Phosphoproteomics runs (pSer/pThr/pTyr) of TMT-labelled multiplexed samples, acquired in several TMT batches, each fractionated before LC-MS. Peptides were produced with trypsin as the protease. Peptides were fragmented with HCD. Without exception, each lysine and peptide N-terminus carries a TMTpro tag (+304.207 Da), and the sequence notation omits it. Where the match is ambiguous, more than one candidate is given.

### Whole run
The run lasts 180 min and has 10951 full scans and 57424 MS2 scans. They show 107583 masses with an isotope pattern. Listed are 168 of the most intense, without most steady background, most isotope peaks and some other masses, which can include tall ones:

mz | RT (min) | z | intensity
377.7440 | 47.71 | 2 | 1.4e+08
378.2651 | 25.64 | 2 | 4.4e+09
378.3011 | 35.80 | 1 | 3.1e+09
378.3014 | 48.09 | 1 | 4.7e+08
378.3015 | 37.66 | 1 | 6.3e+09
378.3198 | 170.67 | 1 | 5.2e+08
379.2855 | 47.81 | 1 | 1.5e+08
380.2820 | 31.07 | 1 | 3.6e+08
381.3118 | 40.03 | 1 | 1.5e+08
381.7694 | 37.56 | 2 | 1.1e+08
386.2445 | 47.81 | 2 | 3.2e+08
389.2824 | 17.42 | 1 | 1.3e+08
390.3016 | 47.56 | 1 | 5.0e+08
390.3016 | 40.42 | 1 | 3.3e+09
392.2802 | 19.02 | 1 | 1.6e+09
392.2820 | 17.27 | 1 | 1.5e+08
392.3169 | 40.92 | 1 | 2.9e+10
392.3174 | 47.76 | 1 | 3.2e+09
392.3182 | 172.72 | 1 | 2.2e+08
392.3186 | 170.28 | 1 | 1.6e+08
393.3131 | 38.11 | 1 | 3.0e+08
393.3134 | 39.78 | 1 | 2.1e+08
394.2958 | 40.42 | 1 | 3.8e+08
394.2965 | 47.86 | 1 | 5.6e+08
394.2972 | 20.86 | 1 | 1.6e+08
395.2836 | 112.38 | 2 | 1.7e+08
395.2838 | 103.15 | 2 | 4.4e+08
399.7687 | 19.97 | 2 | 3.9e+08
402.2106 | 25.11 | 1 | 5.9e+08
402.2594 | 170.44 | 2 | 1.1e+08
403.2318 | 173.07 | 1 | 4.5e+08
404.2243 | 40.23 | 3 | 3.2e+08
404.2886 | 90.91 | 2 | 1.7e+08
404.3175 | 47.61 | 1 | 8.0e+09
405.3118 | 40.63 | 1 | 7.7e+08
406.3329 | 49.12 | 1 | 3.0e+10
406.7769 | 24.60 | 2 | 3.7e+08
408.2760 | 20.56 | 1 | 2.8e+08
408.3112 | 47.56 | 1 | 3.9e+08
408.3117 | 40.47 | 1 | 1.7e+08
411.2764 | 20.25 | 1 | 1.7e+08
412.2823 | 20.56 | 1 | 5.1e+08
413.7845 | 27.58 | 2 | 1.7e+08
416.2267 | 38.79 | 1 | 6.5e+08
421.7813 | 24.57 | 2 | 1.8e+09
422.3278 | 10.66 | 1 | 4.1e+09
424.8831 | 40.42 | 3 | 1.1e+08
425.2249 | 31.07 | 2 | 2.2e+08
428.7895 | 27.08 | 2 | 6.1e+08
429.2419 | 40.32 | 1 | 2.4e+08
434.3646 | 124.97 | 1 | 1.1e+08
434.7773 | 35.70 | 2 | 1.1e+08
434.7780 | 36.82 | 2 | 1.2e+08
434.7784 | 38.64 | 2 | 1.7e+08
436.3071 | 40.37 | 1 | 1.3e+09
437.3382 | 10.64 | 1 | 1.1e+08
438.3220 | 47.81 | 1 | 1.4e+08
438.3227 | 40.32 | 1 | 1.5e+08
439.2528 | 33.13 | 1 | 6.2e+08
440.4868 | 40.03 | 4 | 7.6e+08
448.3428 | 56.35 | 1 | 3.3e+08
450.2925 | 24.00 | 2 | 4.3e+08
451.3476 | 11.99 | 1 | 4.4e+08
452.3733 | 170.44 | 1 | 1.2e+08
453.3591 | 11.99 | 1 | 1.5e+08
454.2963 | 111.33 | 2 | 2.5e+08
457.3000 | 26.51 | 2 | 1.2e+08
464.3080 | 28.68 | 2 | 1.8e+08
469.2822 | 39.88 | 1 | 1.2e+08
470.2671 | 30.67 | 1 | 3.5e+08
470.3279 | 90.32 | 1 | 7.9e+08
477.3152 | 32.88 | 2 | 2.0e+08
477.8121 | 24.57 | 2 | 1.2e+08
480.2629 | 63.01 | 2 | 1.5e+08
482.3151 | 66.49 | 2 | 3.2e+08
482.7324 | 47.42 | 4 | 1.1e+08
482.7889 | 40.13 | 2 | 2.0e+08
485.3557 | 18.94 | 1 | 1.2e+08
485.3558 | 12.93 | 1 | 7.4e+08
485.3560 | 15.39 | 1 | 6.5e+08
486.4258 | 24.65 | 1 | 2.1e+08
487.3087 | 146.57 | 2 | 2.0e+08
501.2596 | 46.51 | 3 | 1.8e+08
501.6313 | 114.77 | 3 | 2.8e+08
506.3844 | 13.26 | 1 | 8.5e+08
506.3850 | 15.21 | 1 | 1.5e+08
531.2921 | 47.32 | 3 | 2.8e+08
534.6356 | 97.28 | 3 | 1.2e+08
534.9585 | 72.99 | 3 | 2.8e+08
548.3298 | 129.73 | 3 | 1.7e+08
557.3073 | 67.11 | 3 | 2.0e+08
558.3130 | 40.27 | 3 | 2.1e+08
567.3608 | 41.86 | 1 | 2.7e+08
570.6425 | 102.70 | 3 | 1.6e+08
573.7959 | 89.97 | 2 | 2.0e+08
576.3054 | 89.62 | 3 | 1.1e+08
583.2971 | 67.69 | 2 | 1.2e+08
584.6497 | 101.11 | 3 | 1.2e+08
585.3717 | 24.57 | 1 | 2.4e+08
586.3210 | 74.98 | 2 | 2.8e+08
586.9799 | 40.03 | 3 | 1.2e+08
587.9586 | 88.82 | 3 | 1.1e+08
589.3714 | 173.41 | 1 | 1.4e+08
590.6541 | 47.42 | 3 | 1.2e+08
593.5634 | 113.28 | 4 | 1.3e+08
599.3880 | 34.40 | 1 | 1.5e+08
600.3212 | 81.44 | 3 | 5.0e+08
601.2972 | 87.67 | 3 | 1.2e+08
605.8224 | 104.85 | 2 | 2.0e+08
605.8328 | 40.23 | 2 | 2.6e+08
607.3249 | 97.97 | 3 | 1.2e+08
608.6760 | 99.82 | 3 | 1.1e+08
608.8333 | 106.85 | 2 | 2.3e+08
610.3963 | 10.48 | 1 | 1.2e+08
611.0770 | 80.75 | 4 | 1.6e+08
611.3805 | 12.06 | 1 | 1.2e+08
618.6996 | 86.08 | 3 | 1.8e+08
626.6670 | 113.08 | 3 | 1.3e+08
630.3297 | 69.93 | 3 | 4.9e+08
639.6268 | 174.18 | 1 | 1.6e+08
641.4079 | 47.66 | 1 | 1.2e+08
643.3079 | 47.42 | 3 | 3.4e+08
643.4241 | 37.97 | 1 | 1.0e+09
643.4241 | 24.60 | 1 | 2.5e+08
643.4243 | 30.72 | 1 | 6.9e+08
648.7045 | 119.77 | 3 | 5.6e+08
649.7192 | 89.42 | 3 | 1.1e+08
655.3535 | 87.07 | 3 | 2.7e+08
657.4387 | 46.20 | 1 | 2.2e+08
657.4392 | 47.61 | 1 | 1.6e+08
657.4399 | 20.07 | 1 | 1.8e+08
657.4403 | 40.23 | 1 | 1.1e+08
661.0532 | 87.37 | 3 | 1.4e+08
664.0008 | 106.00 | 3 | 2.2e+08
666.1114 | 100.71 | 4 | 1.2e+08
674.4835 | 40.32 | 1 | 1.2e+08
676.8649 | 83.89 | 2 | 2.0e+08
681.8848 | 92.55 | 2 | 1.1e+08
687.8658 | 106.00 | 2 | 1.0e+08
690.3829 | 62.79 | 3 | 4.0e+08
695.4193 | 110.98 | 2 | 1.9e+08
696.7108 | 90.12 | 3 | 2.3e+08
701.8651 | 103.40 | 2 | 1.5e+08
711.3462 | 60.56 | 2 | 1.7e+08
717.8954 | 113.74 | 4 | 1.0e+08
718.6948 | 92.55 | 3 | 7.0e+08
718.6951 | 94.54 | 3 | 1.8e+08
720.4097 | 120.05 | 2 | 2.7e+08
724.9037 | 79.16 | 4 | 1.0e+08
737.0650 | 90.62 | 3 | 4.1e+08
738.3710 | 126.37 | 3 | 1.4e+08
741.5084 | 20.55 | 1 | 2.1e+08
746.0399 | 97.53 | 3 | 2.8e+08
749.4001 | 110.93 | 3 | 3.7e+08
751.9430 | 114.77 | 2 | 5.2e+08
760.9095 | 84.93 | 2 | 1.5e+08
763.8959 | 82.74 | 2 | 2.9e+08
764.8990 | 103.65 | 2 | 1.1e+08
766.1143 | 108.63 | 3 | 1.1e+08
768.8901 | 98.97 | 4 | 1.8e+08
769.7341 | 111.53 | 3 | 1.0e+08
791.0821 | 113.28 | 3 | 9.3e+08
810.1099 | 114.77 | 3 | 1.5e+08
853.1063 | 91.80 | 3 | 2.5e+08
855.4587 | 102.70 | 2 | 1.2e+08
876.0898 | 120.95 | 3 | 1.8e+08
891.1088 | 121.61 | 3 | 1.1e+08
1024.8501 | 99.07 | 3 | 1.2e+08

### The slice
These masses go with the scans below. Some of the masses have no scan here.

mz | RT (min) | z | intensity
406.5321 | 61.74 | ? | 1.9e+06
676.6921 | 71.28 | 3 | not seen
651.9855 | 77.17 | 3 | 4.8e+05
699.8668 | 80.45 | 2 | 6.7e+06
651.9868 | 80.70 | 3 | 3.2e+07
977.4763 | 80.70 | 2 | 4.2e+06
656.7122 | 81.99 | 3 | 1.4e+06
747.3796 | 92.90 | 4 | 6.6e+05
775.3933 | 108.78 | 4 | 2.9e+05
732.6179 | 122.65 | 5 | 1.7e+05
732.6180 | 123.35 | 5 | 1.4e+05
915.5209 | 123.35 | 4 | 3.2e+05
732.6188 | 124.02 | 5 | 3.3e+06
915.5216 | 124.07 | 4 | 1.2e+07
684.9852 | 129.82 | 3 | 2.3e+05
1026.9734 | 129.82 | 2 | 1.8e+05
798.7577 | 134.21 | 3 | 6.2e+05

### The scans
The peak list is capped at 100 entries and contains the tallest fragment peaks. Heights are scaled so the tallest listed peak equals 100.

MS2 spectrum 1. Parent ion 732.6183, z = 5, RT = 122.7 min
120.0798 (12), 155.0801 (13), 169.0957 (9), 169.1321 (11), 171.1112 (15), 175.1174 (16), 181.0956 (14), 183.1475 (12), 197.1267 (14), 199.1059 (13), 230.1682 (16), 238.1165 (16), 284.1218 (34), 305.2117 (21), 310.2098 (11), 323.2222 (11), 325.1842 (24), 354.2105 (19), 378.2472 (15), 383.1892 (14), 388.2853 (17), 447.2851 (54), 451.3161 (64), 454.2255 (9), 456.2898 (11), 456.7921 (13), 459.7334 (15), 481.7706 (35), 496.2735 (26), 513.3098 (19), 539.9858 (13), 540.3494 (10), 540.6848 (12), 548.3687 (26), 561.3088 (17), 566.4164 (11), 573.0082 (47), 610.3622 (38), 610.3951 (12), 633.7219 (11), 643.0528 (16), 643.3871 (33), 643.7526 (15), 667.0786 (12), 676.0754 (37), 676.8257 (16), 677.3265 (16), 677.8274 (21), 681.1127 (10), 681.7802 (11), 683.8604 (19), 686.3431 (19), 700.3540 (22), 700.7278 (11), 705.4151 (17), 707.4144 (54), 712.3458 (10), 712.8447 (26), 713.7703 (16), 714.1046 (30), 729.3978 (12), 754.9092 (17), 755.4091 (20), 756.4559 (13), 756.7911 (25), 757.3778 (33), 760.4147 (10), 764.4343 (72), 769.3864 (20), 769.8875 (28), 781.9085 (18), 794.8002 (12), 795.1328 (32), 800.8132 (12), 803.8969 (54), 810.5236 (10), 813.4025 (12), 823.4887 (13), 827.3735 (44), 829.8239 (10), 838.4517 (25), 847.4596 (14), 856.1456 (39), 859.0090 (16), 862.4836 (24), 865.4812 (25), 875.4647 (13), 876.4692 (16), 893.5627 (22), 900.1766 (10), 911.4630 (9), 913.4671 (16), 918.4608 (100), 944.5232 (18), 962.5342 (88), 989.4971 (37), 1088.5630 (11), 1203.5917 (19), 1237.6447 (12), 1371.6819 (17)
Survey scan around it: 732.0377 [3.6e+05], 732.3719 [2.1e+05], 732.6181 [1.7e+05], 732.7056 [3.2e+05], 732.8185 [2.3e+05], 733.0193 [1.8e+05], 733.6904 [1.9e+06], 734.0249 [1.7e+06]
Fragment annotation: y1+ (175.1174), y4+ (513.3098), y5+ (610.3622), y6+ (707.4144), y6++ (354.2105), y7+ (764.4343), y8+ (865.4812), y9+ (962.5342), y9++ (481.7706), b3++ (496.2735), b6+++ (539.9858), b7++ (859.0090), b7+++ (573.0082), b9+++ (643.0528), b10+++ (676.0754), b11+++ (713.7703), b12+++ (756.4559), b13+++ (794.8002), y9-H2O+ (944.5232), b3-H3PO4+ (893.5627), b3-H3PO4++ (447.2851), int. VPI (310.2098), cleaved tag (305.2117), b9+++ M+1 (643.3871), b11+++ M+1 (714.1046), b12+++ M+1 (756.7911), b13+++ M+1 (795.1328)
First choice: SKS(+79.97)PPKVPIVIQDDSLPTGPPPQIR
P(correct): 0.85
Lower-ranked matches: S(+79.97)KSPPKVPIVIQDDSLPTGPPPQIR (0.10)
Positional isomers that this scan does not fully resolve.

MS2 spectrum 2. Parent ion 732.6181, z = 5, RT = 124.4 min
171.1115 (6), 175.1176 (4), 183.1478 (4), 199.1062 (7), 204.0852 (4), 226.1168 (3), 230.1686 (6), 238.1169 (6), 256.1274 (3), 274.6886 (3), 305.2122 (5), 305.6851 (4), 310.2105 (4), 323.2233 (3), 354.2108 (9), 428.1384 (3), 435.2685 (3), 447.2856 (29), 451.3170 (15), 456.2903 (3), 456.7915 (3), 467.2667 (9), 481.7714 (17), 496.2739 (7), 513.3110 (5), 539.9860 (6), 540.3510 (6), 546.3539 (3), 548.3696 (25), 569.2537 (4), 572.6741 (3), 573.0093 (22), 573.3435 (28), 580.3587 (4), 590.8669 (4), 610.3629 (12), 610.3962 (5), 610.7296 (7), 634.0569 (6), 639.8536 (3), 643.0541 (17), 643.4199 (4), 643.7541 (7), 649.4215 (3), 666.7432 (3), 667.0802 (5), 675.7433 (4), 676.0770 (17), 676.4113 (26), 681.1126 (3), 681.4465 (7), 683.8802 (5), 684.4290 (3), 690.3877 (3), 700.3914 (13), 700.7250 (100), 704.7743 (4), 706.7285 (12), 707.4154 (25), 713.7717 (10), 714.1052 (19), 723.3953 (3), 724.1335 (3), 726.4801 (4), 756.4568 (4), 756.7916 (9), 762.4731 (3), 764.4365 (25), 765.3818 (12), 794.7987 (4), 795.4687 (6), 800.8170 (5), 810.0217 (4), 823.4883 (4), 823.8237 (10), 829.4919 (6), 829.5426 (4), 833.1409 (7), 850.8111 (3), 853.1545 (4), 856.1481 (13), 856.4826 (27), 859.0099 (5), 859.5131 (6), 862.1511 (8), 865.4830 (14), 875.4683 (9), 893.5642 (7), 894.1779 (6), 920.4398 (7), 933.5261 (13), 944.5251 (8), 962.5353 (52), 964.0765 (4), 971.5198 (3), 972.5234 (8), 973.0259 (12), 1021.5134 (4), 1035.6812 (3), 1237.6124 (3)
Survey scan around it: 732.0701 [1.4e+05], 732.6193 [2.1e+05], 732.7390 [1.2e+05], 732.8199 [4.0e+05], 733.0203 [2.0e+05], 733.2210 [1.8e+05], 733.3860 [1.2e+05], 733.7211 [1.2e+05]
The same precursor as scan 1, but 2 min later. The peaks in common include scan 1's y4+, y5+, y6+, y6++, y7+, y8+, y9+ and y9++.
Fragment annotation: y1+ (175.1176), y4+ (513.3110), y5+ (610.3629), y5++ (305.6851), y6+ (707.4154), y6++ (354.2108), y7+ (764.4365), y8+ (865.4830), y9+ (962.5353), y9++ (481.7714), b3++ (496.2739), b6+++ (539.9860), b7++ (859.0099), b7+++ (573.0093), b9++ (964.0765), b9+++ (643.0541), b10+++ (676.0770), b11+++ (713.7717), b12+++ (756.4568), b13+++ (794.7987), b14+++ (833.1409), b15+++ (862.1511), y6-NH3+ (690.3877), y9-H2O+ (944.5251), b3-H3PO4+ (893.5642), b3-H3PO4++ (447.2856), b7-H3PO4++ (810.0217), int. PTG-H2O (238.1169), int. PTG (256.1274), int. VPI (310.2105), int. PPKV (726.4801), cleaved tag (305.2122), b7+++ M+1 (573.3435), b10+++ M+1 (676.4113), b11+++ M+1 (714.1052), b12+++ M+1 (756.7916), b7++ M+1 (859.5131)
First choice: SKS(+79.97)PPKVPIVIQDDSLPTGPPPQIR
P(correct): 0.85
Lower-ranked matches: S(+79.97)KSPPKVPIVIQDDSLPTGPPPQIR (0.15)
Positional isomers that this scan does not fully resolve.

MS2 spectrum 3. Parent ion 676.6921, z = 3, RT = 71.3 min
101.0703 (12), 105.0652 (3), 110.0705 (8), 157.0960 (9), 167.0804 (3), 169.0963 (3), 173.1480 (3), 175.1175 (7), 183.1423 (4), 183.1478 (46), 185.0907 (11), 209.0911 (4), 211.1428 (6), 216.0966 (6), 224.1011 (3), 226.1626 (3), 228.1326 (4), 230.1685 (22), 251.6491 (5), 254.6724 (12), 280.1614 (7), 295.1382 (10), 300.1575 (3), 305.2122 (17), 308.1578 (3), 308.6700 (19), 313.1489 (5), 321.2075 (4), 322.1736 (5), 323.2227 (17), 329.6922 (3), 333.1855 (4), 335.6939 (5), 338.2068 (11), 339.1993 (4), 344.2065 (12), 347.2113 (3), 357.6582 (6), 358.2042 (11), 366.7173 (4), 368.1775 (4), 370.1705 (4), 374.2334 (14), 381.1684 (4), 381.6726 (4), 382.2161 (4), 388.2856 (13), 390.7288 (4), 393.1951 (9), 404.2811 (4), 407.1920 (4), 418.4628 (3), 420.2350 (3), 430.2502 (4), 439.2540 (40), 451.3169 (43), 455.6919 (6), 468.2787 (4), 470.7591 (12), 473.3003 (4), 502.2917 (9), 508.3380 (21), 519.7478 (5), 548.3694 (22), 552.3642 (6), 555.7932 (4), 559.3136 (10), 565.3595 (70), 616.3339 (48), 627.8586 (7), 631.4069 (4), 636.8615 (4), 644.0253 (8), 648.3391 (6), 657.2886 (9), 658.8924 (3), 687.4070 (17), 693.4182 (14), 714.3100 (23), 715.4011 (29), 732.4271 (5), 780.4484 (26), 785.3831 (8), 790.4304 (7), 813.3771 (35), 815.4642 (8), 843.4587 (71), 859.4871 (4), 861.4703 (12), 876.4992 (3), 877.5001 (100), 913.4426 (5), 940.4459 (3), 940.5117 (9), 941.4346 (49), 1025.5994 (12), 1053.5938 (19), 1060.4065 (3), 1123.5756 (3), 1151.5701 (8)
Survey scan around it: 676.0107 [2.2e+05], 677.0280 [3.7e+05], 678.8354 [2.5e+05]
Fragment annotation: y1+ (451.3169), y1++ (226.1626), y2+ (508.3380), y2++ (254.6724), y3+ (565.3595), y4+ (693.4182), y4++ (347.2113), y5+ (780.4484), y5++ (390.7288), y6+ (877.5001), y6++ (439.2540), b3+ (657.2886), b4+ (714.3100), b5+ (813.3771), b6+ (941.4346), b8+ (1151.5701), y5-NH3++ (382.2161), y6-H2O+ (859.4871), y6-H2O++ (430.2502), b2-H3PO4+ (502.2917), b3-H3PO4+ (559.3136), b4-H3PO4+ (616.3339), b5-H3PO4+ (715.4011), b6-H3PO4+ (843.4587), b7-H3PO4+ (940.5117), b8-H3PO4+ (1053.5938), a5+ (785.3831), a6+ (913.4426), a8+ (1123.5756), int. GV (157.0960), int. PS-H2O (167.0804), int. PI-CO (183.1478), int. PS (185.0907), int. PI (211.1428), int. SQ (216.0966), int. VQ (228.1326), int. PSQ-H2O (295.1382), int. PSQ (313.1489), int. QPI (339.1993), int. PSQG (370.1705), Q immonium (101.0703), cleaved tag (305.2122)
First choice: S(+79.97)QGGVQPIPSQGGK
P(correct): 0.99
Lower-ranked matches: none in contention

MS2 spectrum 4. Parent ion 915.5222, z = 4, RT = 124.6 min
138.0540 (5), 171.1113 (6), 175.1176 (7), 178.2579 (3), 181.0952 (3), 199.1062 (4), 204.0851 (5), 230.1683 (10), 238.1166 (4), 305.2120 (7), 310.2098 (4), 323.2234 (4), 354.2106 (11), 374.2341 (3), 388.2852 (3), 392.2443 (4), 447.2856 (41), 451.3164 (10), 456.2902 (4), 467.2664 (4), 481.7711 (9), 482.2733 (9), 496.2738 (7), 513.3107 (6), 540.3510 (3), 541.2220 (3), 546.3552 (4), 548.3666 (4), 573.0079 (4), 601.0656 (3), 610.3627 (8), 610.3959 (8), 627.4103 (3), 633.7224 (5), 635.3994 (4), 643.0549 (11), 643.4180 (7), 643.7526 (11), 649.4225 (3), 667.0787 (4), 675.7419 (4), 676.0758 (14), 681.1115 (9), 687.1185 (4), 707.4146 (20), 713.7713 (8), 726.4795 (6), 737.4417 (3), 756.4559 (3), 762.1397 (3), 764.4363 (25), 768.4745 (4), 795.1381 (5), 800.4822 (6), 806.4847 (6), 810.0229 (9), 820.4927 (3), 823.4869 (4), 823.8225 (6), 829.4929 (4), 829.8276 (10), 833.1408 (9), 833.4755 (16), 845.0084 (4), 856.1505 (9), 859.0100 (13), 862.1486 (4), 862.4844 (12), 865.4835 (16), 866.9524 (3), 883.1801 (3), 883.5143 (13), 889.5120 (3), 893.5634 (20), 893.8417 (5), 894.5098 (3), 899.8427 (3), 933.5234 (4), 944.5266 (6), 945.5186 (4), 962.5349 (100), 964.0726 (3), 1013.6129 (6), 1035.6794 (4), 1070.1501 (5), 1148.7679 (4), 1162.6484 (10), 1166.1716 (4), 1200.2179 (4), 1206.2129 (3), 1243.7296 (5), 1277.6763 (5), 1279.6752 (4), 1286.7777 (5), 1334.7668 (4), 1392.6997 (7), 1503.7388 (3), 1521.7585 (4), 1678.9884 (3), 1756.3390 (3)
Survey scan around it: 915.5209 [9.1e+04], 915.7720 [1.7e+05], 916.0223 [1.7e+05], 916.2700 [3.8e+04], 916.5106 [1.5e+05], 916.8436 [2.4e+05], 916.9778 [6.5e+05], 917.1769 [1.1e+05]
Same neutral mass as scan 1, in a different charge state, but 2 min later. Recurring here: scan 1's y4+, y5+, y6+, y6++, y7+, y8+, y9+ and y9++.
Fragment annotation: y1+ (175.1176), y4+ (513.3107), y5+ (610.3627), y6+ (707.4146), y6++ (354.2106), y7+ (764.4363), y8+ (865.4835), y9+ (962.5349), y9++ (481.7711), y11+ (1162.6484), y12+ (1277.6763), y13+ (1392.6997), y16++ (866.9524), y22++ (1334.7668), b1+ (392.2443), b3++ (496.2738), b7++ (859.0100), b7+++ (573.0079), b9++ (964.0726), b9+++ (643.0549), b10++ (1013.6129), b10+++ (676.0758), b11++ (1070.1501), b11+++ (713.7713), b12+++ (756.4559), b14+++ (833.1408), b15+++ (862.1486), b16+++ (899.8427), y9-H2O+ (944.5266), y14-NH3+ (1503.7388), b3-H3PO4+ (893.5634), b3-H3PO4++ (447.2856), b7-H3PO4++ (810.0229), b14-H3PO4++ (1200.2179), b15-H3PO4++ (1243.7296), int. PT-CO (171.1113), int. PT-H2O (181.0952), int. PT (199.1062), int. VPI (310.2098), int. PPK (627.4103), int. PPKV (726.4795), cleaved tag (305.2120), y9++ M+1 (482.2733), b14+++ M+1 (833.4755), b15+++ M+1 (862.4844)
First choice: SKS(+79.97)PPKVPIVIQDDSLPTGPPPQIR
P(correct): 0.95
Lower-ranked matches: none in contention

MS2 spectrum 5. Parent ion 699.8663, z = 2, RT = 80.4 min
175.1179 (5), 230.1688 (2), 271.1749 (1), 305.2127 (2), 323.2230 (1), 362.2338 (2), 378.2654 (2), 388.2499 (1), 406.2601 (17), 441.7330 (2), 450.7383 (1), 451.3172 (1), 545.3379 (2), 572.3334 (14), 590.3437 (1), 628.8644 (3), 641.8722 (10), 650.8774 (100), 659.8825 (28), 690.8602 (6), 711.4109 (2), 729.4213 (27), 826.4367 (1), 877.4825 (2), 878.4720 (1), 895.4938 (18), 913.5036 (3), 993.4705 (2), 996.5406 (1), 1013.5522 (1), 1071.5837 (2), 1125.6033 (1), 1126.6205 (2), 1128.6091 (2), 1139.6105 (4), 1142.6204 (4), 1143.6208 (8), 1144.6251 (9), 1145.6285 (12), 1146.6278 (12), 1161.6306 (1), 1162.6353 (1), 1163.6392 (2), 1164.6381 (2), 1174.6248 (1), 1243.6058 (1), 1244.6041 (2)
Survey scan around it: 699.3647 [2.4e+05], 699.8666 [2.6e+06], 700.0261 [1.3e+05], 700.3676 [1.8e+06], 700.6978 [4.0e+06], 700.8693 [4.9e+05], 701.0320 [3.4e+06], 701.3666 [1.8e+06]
Fragment annotation: y1+ (175.1179), y5+ (545.3379), y7+ (729.4213), y9+ (993.4705), b1+ (406.2601), y2-NH3+ (271.1749), y7-H2O+ (711.4109), y9-H3PO4+ (895.4938), b3-H3PO4+ (572.3334), b8-H3PO4+ (1013.5522), a1+ (378.2654), precursor-H3PO4++ (650.8774), precursor-H2O++ (690.8602), cleaved tag (305.2127)
First choice: TPS(+79.97)PSGSLLR
P(correct): 0.90
Lower-ranked matches: TPSPS(+79.97)GSLLR (0.05)
Positional isomers that this scan does not fully resolve.

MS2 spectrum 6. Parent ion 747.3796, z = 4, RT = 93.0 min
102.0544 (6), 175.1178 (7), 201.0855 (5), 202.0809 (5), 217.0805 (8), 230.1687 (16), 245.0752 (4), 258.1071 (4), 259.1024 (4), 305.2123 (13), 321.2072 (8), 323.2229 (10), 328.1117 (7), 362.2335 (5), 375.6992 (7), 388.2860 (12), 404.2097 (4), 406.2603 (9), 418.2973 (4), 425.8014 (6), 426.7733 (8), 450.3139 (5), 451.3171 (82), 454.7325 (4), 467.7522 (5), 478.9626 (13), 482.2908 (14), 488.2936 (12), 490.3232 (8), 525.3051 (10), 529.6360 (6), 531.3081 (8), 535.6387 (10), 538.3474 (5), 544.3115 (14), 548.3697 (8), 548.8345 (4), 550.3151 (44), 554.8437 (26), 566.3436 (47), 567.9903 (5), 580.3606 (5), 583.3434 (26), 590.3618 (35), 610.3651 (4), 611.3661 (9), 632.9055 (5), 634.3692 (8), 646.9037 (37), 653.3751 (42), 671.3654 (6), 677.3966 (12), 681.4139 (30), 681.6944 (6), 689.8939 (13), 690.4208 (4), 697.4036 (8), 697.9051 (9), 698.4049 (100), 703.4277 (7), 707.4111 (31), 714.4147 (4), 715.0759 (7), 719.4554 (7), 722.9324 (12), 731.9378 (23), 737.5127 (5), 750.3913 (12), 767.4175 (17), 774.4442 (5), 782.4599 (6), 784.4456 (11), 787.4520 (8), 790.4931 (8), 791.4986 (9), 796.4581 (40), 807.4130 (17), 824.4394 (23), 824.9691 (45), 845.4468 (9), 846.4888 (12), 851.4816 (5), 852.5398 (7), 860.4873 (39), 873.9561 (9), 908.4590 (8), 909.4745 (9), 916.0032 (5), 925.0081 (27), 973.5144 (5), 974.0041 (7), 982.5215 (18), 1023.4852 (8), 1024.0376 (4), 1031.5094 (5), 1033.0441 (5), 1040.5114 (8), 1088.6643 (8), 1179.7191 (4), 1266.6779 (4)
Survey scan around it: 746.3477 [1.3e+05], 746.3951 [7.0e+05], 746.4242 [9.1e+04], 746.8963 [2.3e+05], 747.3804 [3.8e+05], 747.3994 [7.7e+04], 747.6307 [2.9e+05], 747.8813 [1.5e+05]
Fragment annotation: y1+ (451.3171), y2+ (566.3436), y3+ (653.3751), y4+ (767.4175), y5+ (824.4394), y7+ (1040.5114), b1+ (737.5127), b2++ (425.8014), b3++ (490.3232), b4++ (554.8437), b5+ (1179.7191), b5++ (590.3618), b6++ (646.9037), b9++ (845.4468), b10++ (873.9561), b11++ (909.4745), b12++ (974.0041), b13++ (1031.5094), y4-NH3+ (750.3913), y4-NH3++ (375.6992), y5-NH3+ (807.4130), y5-NH3++ (404.2097), y6-NH3+ (908.4590), y6-NH3++ (454.7325), y7-NH3+ (1023.4852), b7-H3PO4++ (681.4139), b8-H3PO4++ (731.9378), b9-H3PO4++ (796.4581), b10-H3PO4++ (824.9691), b11-H3PO4++ (860.4873), b12-H3PO4++ (925.0081), b13-H3PO4++ (982.5215), b14-H3PO4++ (1033.0441), int. EA (201.0855), int. NS (202.0809), int. DT (217.0805), int. ED (245.0752), int. EGA (258.1071), int. GNS (259.1024), E immonium (102.0544), cleaved tag (305.2123)
First choice: KLEEALS(+79.97)TEGAEDTGNSDK
P(correct): 0.75
Lower-ranked matches: KLEEALST(+79.97)EGAEDTGNSDK (0.20)
Positional isomers that this scan does not fully resolve.

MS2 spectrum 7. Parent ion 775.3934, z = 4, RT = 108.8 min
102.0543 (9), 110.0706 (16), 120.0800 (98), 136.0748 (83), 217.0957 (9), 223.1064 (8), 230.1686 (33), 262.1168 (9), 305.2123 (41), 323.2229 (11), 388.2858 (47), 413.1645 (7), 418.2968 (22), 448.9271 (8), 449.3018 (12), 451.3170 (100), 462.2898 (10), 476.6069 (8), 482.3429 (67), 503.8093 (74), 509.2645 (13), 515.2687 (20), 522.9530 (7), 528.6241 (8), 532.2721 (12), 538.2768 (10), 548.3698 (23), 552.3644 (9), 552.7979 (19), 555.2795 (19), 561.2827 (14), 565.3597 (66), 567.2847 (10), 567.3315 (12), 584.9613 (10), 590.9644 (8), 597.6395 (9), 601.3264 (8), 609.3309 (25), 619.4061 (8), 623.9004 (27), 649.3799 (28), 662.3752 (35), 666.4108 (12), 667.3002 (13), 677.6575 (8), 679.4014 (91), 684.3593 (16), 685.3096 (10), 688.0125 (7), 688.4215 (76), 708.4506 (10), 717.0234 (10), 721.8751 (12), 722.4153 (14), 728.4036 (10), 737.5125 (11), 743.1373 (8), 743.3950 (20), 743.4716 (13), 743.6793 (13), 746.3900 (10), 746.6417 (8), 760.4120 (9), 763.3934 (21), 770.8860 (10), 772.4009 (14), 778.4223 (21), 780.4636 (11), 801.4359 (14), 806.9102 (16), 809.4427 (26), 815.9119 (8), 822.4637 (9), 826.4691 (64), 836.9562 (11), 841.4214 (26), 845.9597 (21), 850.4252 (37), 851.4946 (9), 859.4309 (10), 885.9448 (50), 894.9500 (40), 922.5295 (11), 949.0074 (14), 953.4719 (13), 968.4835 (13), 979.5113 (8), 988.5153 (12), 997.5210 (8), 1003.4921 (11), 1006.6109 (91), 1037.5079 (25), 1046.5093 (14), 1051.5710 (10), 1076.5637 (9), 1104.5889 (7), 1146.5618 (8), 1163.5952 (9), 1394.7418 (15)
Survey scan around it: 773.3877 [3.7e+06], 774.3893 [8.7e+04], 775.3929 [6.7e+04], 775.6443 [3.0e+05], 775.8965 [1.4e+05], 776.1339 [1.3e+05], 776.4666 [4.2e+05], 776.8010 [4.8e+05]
Fragment annotation: y1+ (451.3170), y2+ (565.3597), y3+ (679.4014), y4+ (826.4691), y6+ (1076.5637), y7+ (1163.5952), b1+ (737.5125), b3++ (462.2898), b4+ (1104.5889), b4++ (552.7979), b5++ (601.3264), b8++ (721.8751), b9++ (772.4009), b10++ (815.9119), b11++ (859.4309), b12++ (894.9500), b13++ (968.4835), y3-NH3+ (662.3752), y4-NH3+ (809.4427), y7-NH3+ (1146.5618), b4-H3PO4+ (1006.6109), b4-H3PO4++ (503.8093), b7-H2O++ (684.3593), b9-H2O++ (763.3934), b10-H2O++ (806.9102), b11-H2O++ (850.4252), b12-H3PO4++ (845.9597), b12-H2O++ (885.9448), b14-NH3++ (1003.4921), b15-H2O++ (1046.5093), precursor-H2O++++ (770.8860), int. FN (262.1168), E immonium (102.0543), F immonium (120.0800), Y immonium (136.0748), cleaved tag (305.2123)
First choice: KGET(+79.97)PPSGTSSAFSSYFNNK
P(correct): 0.98
Lower-ranked matches: none in contention

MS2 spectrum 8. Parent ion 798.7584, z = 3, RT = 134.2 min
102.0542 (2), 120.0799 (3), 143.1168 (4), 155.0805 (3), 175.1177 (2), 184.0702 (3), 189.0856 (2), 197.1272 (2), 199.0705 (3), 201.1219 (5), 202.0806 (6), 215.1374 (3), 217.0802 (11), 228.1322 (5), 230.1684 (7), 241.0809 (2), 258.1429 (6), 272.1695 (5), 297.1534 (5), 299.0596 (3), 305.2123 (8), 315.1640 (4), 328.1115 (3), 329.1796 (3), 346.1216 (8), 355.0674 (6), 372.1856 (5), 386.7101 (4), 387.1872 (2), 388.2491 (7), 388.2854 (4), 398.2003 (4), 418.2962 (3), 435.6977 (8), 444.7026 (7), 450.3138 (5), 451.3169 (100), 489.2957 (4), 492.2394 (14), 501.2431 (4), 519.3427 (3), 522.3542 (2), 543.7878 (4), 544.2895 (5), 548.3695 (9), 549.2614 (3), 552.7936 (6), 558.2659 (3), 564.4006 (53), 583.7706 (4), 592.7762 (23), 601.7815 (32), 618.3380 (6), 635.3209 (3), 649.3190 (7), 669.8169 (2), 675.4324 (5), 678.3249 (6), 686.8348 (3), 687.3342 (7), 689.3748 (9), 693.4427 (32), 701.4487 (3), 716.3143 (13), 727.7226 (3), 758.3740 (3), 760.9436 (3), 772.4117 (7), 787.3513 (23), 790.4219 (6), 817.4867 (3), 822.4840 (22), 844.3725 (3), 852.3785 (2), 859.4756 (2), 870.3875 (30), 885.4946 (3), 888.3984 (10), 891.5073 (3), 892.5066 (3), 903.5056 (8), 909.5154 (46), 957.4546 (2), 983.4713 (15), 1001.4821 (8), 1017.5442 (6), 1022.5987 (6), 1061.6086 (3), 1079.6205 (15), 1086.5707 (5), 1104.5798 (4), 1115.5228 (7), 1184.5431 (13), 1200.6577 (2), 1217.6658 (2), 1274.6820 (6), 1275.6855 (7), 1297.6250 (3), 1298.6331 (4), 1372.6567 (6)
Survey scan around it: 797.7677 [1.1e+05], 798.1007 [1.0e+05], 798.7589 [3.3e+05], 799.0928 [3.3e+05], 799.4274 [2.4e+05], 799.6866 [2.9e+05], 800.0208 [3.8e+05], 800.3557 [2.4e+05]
Fragment annotation: y1+ (451.3169), y2+ (564.4006), y3+ (693.4427), y4+ (822.4840), y5+ (909.5154), y6+ (1022.5987), y7+ (1079.6205), b3+ (716.3143), b4+ (787.3513), b5+ (888.3984), b6+ (1001.4821), b7+ (1115.5228), b10+ (1372.6567), y3-H2O+ (675.4324), y5-H2O+ (891.5073), y7-H2O+ (1061.6086), b2-H3PO4+ (489.2957), b3-H3PO4+ (618.3380), b4-H3PO4+ (689.3748), b5-H3PO4+ (790.4219), b5-H2O+ (870.3875), b6-H3PO4+ (903.5056), b6-H2O+ (983.4713), b7-H3PO4+ (1017.5442), b8-H3PO4+ (1104.5798), b8-H2O+ (1184.5431), b9-H3PO4+ (1217.6658), b9-H2O+ (1297.6250), b10-H3PO4+ (1274.6820), int. NS-H2O (184.0702), int. SE-CO (189.0856), int. TL-H2O (197.1272), int. SE-H2O (199.0705), int. SL (201.1219), int. NS (202.0806), int. TL (215.1374), int. SE (217.0802), int. LN (228.1322), int. SLG (258.1429), int. LNS-H2O (297.1534), int. LNS (315.1640), int. SEE-H2O (328.1115), int. TLN (329.1796), int. SEE (346.1216), int. NSLG (372.1856), int. GISE (387.1872), E immonium (102.0542), cleaved tag (305.2123), y5-H2O+ M+1 (892.5066), b10-H3PO4+ M+1 (1275.6855), b9-H2O+ M+1 (1298.6331)
First choice: T(+79.97)TEATLNSLGISEELK
P(correct): 0.85
Lower-ranked matches: TT(+79.97)EATLNSLGISEELK (0.15)
Positional isomers that this scan does not fully resolve.

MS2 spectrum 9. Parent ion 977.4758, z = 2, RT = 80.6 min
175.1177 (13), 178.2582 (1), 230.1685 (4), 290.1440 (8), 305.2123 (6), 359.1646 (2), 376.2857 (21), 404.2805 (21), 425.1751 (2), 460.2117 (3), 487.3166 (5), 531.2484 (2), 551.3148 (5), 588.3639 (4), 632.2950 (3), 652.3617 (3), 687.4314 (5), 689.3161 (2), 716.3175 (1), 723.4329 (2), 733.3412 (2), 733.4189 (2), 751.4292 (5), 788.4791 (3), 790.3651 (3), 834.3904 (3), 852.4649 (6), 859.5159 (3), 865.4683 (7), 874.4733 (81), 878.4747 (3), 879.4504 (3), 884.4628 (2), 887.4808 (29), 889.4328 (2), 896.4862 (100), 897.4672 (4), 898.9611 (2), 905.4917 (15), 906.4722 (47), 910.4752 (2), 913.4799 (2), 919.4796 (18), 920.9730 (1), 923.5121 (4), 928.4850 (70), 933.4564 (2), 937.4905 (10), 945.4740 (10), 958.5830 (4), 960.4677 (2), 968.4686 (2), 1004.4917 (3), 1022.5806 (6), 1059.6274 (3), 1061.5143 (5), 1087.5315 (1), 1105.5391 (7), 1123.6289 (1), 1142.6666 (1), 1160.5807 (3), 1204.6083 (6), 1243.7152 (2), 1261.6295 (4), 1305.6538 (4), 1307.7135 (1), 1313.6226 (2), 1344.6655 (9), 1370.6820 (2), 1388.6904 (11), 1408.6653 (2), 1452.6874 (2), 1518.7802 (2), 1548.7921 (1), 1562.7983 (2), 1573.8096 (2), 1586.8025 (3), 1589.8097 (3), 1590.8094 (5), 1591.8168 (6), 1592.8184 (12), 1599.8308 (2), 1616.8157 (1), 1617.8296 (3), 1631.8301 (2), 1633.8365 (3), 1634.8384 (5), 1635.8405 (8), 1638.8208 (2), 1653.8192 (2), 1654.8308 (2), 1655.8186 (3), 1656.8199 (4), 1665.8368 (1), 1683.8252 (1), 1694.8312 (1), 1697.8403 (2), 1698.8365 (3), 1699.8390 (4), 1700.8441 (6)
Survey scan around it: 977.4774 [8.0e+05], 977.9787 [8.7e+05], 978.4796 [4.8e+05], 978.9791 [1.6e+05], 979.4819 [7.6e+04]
Fragment annotation: y1+ (175.1177), y2+ (290.1440), b1+ (404.2805), b2+ (551.3148), b3+ (652.3617), b4+ (751.4292), b6+ (923.5121), b7+ (1022.5806), b8+ (1123.6289), y3-H3PO4+ (359.1646), y4-H3PO4+ (460.2117), y5-H3PO4+ (531.2484), y6-H3PO4+ (632.2950), y7-H3PO4+ (733.3412), y8-H3PO4+ (834.3904), y9-H3PO4+ (933.4564), y10-H3PO4+ (1004.4917), y11-H3PO4+ (1105.5391), y12-H3PO4+ (1204.6083), y13-H3PO4+ (1305.6538), y14-H3PO4+ (1452.6874), b2-CH4SO+ (487.3166), b3-CH4SO+ (588.3639), b4-CH4SO+ (687.4314), b4-H2O+ (733.4189), b5-CH4SO+ (788.4791), b6-CH4SO+ (859.5159), b7-CH4SO+ (958.5830), b8-CH4SO+ (1059.6274), b10-H2O+ (1307.7135), a1+ (376.2857), a4+ (723.4329), precursor-H3PO4++ (928.4850), precursor-CH4SO++ (945.4740), precursor-H2O++ (968.4686), cleaved tag (305.2123)
First choice: VM(+15.99)TVTAVTTTATS(+79.97)DR
P(correct): 0.90
Lower-ranked matches: VM(+15.99)TVTAVTTTAT(+79.97)SDR (0.10)
Positional isomers that this scan does not fully resolve.

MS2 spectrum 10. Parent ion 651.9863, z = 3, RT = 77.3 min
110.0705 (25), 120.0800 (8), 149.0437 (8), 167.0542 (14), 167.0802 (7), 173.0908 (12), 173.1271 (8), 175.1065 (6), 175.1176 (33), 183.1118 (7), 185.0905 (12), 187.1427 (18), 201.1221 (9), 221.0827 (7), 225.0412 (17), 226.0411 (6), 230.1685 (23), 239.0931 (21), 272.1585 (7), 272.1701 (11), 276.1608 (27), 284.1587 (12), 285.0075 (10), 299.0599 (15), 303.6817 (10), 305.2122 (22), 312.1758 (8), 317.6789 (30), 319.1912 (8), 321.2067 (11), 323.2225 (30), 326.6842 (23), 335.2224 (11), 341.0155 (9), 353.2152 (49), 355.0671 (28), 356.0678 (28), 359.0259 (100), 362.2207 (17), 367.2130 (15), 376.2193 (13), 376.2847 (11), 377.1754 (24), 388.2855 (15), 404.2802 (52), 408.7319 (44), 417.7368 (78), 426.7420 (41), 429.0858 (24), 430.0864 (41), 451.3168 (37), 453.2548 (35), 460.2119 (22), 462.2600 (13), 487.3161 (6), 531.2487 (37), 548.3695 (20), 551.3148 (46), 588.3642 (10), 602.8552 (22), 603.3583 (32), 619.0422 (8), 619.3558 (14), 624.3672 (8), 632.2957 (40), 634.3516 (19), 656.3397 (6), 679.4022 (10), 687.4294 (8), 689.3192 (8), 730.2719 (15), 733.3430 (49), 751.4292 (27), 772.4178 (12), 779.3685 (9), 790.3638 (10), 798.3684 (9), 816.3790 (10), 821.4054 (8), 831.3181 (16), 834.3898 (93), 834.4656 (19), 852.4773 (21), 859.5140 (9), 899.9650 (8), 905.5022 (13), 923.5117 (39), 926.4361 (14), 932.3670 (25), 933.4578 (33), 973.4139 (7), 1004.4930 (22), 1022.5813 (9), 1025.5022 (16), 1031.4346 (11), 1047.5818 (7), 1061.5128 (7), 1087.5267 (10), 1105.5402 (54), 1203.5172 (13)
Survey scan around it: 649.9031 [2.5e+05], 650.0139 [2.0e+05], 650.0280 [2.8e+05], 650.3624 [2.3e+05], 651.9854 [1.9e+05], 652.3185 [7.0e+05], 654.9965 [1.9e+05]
The same neutral mass as scan 9, at another charge, but 3 min earlier. A modification may sit on another residue here, which would move the fragments between the two sites. Recurring here: scan 9's b1+, b2+, b4+, b6+, b7+ and y1+.
Fragment annotation: y1+ (175.1176), y3+ (377.1754), y6+ (730.2719), y7+ (831.3181), y8+ (932.3670), y9+ (1031.4346), y11+ (1203.5172), b1+ (404.2802), b2+ (551.3148), b4+ (751.4292), b5+ (852.4773), b6+ (923.5117), b7+ (1022.5813), y4-H3PO4+ (460.2119), y5-H3PO4+ (531.2487), y6-H3PO4+ (632.2957), y7-H3PO4+ (733.3430), y8-H3PO4+ (834.3898), y9-H3PO4+ (933.4578), y10-H3PO4+ (1004.4930), y11-H3PO4+ (1105.5402), b2-CH4SO+ (487.3161), b3-CH4SO+ (588.3642), b3-H2O+ (634.3516), b4-CH4SO+ (687.4294), b5-H2O+ (834.4656), b6-CH4SO+ (859.5140), b6-H2O+ (905.5022), a1+ (376.2847), a3+ (624.3672), int. VTA (272.1585), cleaved tag (305.2122)
First choice: VM(+15.99)TVTAVTTTAT(+79.97)SDR
P(correct): 0.85
Lower-ranked matches: VM(+15.99)TVTAVTTTATS(+79.97)DR (0.10)
Positional isomers that this scan does not fully resolve.

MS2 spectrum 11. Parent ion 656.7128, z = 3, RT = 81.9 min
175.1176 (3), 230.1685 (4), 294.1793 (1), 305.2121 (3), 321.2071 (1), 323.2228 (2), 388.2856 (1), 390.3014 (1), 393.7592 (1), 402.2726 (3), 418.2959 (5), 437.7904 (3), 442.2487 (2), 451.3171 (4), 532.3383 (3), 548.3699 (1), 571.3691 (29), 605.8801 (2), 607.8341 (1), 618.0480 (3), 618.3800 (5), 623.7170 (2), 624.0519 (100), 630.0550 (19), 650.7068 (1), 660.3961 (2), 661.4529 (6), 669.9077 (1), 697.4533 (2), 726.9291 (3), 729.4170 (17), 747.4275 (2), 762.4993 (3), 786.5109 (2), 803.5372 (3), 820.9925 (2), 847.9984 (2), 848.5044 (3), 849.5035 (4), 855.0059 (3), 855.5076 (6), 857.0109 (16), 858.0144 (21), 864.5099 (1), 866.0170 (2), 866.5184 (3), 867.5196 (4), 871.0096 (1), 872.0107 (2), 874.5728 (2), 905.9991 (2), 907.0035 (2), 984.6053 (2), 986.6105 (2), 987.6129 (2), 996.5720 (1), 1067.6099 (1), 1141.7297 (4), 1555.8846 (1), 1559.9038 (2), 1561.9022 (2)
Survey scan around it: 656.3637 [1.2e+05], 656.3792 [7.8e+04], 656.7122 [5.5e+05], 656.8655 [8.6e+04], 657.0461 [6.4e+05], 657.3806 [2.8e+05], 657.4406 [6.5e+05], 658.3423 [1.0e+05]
Fragment annotation: y1+ (175.1176), y4+ (803.5372), y4++ (402.2726), y5+ (874.5728), y5++ (437.7904), y8+ (1141.7297), y8++ (571.3691), b1+ (418.2959), b2+ (532.3383), b3+ (660.3961), y4-NH3+ (786.5109), y4-NH3++ (393.7592), y9-H3PO4++ (605.8801), y10-H3PO4++ (669.9077), y11-H3PO4++ (726.9291), b4-H3PO4+ (729.4170), b7-H3PO4+ (996.5720), b8-H3PO4+ (1067.6099), a1+ (390.3014), precursor-H3PO4+++ (624.0519), precursor-H2O+++ (650.7068), cleaved tag (305.2121)
First choice: LNQS(+79.97)PGLAPVKR
P(correct): 0.99
Lower-ranked matches: none in contention

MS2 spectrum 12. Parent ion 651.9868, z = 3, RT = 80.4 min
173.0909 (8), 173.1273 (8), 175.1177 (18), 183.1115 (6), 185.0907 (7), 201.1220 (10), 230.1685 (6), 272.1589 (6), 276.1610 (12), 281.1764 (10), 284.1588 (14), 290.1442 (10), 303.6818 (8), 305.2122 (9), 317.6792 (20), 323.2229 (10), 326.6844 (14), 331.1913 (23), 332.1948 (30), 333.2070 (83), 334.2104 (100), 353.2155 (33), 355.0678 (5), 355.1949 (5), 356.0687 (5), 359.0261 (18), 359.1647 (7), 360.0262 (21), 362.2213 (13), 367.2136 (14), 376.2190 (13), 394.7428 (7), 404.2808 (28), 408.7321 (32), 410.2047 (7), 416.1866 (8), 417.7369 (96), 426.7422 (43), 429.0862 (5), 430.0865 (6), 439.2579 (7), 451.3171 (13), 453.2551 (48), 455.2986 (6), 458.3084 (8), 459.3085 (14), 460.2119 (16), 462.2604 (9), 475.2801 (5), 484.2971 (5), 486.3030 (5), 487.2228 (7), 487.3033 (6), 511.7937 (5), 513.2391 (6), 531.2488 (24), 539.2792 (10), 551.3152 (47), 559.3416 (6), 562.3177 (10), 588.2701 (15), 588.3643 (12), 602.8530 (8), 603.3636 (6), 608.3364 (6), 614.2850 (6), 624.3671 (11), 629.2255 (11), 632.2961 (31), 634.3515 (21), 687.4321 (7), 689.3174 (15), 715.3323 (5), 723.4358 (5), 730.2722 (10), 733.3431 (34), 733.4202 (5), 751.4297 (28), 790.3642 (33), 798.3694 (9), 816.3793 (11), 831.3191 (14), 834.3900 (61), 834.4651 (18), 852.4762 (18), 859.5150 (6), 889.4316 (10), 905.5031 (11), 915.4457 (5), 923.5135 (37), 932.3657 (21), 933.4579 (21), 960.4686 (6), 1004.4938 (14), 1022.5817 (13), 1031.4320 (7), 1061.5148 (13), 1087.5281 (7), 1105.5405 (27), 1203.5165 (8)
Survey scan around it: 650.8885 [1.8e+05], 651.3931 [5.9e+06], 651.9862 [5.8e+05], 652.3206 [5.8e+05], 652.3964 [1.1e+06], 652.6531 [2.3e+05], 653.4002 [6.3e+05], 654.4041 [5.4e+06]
The same precursor as scan 10, but 3 min later. A modification may sit on another residue here, which would move the fragments between the two sites. Shared peaks include scan 10's b6+, b7+, y1+, y6+, y7+, y8+, y9+ and y11+.
Fragment annotation: y1+ (175.1177), y2+ (290.1442), y5+ (629.2255), y6+ (730.2722), y7+ (831.3191), y8+ (932.3657), y9+ (1031.4320), y11+ (1203.5165), b1+ (404.2808), b2+ (551.3152), b4+ (751.4297), b5+ (852.4762), b6+ (923.5135), b7+ (1022.5817), y3-H3PO4+ (359.1647), y4-H3PO4+ (460.2119), y5-H3PO4+ (531.2488), y6-H3PO4+ (632.2961), y7-H3PO4+ (733.3431), y8-H3PO4+ (834.3900), y9-H3PO4+ (933.4579), y10-H3PO4+ (1004.4938), y11-H3PO4+ (1105.5405), b3-CH4SO+ (588.3643), b3-H2O+ (634.3515), b4-CH4SO+ (687.4321), b4-H2O+ (733.4202), b5-H2O+ (834.4651), b6-CH4SO+ (859.5150), b6-H2O+ (905.5031), a3+ (624.3671), a4+ (723.4358), int. VTA (272.1589), cleaved tag (305.2122)
First choice: VM(+15.99)TVTAVTTTATS(+79.97)DR
P(correct): 0.95
Lower-ranked matches: none in contention

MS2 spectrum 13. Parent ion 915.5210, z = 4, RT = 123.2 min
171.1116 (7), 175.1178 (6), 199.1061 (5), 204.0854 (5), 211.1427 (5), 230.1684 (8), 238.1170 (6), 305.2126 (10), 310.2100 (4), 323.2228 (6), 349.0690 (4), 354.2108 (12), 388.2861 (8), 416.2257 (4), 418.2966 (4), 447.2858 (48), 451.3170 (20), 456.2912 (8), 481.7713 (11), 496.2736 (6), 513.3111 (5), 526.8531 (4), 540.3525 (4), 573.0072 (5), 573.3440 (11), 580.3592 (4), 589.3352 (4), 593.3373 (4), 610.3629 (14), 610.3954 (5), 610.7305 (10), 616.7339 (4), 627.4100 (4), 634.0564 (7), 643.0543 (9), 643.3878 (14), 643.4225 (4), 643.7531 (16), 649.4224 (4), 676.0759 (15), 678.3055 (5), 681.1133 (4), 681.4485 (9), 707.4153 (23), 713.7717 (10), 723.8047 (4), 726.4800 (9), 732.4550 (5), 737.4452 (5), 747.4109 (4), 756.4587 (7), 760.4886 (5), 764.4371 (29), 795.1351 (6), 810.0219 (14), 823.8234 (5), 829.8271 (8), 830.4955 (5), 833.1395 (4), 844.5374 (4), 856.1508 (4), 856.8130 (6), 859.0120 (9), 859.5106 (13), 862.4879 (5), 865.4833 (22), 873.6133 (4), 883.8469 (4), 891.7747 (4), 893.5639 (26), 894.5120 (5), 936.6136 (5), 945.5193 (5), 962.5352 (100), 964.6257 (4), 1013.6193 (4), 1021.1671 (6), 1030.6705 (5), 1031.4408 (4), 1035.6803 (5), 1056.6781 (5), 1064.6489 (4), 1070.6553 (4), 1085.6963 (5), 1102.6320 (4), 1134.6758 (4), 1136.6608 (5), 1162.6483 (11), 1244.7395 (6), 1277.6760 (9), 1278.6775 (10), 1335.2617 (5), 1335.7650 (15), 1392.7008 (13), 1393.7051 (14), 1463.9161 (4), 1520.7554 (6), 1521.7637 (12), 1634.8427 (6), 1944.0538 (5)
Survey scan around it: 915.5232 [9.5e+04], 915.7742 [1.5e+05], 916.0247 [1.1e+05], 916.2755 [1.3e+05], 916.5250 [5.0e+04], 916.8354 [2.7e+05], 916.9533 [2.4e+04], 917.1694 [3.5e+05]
The same neutral mass as scan 1, in a different charge state. The peaks in common include scan 1's y4+, y5+, y6+, y6++, y7+, y8+, y9+ and y9++.
Fragment annotation: y1+ (175.1178), y4+ (513.3111), y5+ (610.3629), y6+ (707.4153), y6++ (354.2108), y7+ (764.4371), y8+ (865.4833), y9+ (962.5352), y9++ (481.7713), y11+ (1162.6483), y12+ (1277.6760), y13+ (1392.7008), y14+ (1520.7554), b3++ (496.2736), b7++ (859.0120), b7+++ (573.0072), b9+++ (643.0543), b10++ (1013.6193), b10+++ (676.0759), b11+++ (713.7717), b12+++ (756.4587), b14+++ (833.1395), y7-NH3+ (747.4109), b3-H3PO4+ (893.5639), b3-H3PO4++ (447.2858), b6-H3PO4++ (760.4886), b7-H3PO4++ (810.0219), b10-H3PO4++ (964.6257), b11-H3PO4++ (1021.1671), int. PT-CO (171.1116), int. PT (199.1061), int. PI (211.1427), int. VPI (310.2100), int. PPK (627.4100), int. PPKV (726.4800), int. PPKVPI (936.6136), cleaved tag (305.2126), b9+++ M+1 (643.3878), b7++ M+1 (859.5106), y12+ M+1 (1278.6775), y13+ M+1 (1393.7051)
First choice: SKS(+79.97)PPKVPIVIQDDSLPTGPPPQIR
P(correct): 0.85
Lower-ranked matches: S(+79.97)KSPPKVPIVIQDDSLPTGPPPQIR (0.10)
Positional isomers that this scan does not fully resolve.

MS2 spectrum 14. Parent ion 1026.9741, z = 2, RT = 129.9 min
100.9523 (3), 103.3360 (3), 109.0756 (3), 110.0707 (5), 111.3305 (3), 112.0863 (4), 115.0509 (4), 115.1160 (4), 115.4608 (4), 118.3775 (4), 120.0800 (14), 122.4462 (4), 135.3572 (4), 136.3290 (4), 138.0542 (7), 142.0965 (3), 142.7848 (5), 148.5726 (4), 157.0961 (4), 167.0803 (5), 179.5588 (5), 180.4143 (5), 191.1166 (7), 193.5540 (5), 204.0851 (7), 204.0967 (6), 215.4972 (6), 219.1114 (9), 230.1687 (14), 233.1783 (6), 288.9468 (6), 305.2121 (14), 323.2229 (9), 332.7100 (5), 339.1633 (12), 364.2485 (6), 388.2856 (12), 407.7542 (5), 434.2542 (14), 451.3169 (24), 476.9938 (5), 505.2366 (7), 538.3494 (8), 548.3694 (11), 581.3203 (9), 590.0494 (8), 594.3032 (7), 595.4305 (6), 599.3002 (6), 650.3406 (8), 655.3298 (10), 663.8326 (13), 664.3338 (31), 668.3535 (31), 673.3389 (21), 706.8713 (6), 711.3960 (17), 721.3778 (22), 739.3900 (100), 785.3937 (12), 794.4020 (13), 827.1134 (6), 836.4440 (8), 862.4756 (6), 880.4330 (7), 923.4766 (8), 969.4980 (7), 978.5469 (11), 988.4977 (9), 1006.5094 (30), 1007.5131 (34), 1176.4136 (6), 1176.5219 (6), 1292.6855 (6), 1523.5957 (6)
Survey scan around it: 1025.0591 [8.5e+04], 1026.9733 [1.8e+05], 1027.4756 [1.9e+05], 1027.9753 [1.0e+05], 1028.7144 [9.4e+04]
Fragment annotation: y3+ (204.0967), b1+ (434.2542), b2+ (581.3203), b3+ (668.3535), b4+ (739.3900), b5+ (836.4440), b6+ (923.4766), y2-H2O+ (115.0509), b3-H2O+ (650.3406), b4-H2O+ (721.3778), b7-H3PO4+ (1006.5094), a4+ (711.3960), int. PTGTLE (599.3002), F immonium (120.0800), cleaved tag (305.2121), b7-H3PO4+ M+1 (1007.5131)
First choice: EFSAPST(+79.97)PTGTLEFAGG
P(correct): 0.85
Lower-ranked matches: EFSAPSTPTGT(+79.97)LEFAGG (0.10)
Positional isomers that this scan does not fully resolve.

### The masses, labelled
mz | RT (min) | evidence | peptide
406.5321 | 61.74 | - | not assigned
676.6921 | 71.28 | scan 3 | S(+79.97)QGGVQPIPSQGGK
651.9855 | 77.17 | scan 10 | VM(+15.99)TVTAVTTTAT(+79.97)SDR (site uncertain)
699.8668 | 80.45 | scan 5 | TPS(+79.97)PSGSLLR (site uncertain)
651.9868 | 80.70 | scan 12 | VM(+15.99)TVTAVTTTATS(+79.97)DR
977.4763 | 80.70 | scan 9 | VM(+15.99)TVTAVTTTATS(+79.97)DR (site uncertain)
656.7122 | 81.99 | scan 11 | LNQS(+79.97)PGLAPVKR
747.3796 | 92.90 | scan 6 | KLEEALS(+79.97)TEGAEDTGNSDK (site uncertain)
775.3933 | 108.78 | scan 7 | KGET(+79.97)PPSGTSSAFSSYFNNK
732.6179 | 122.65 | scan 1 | SKS(+79.97)PPKVPIVIQDDSLPTGPPPQIR (site uncertain)
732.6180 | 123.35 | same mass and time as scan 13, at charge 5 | SKS(+79.97)PPKVPIVIQDDSLPTGPPPQIR (site uncertain)
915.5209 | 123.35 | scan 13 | SKS(+79.97)PPKVPIVIQDDSLPTGPPPQIR (site uncertain)
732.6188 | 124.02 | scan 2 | SKS(+79.97)PPKVPIVIQDDSLPTGPPPQIR (site uncertain)
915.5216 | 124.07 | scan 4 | SKS(+79.97)PPKVPIVIQDDSLPTGPPPQIR
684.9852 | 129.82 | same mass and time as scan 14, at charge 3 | EFSAPST(+79.97)PTGTLEFAGG (site uncertain)
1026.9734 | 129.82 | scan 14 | EFSAPST(+79.97)PTGTLEFAGG (site uncertain)
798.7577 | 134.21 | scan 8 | T(+79.97)TEATLNSLGISEELK (site uncertain)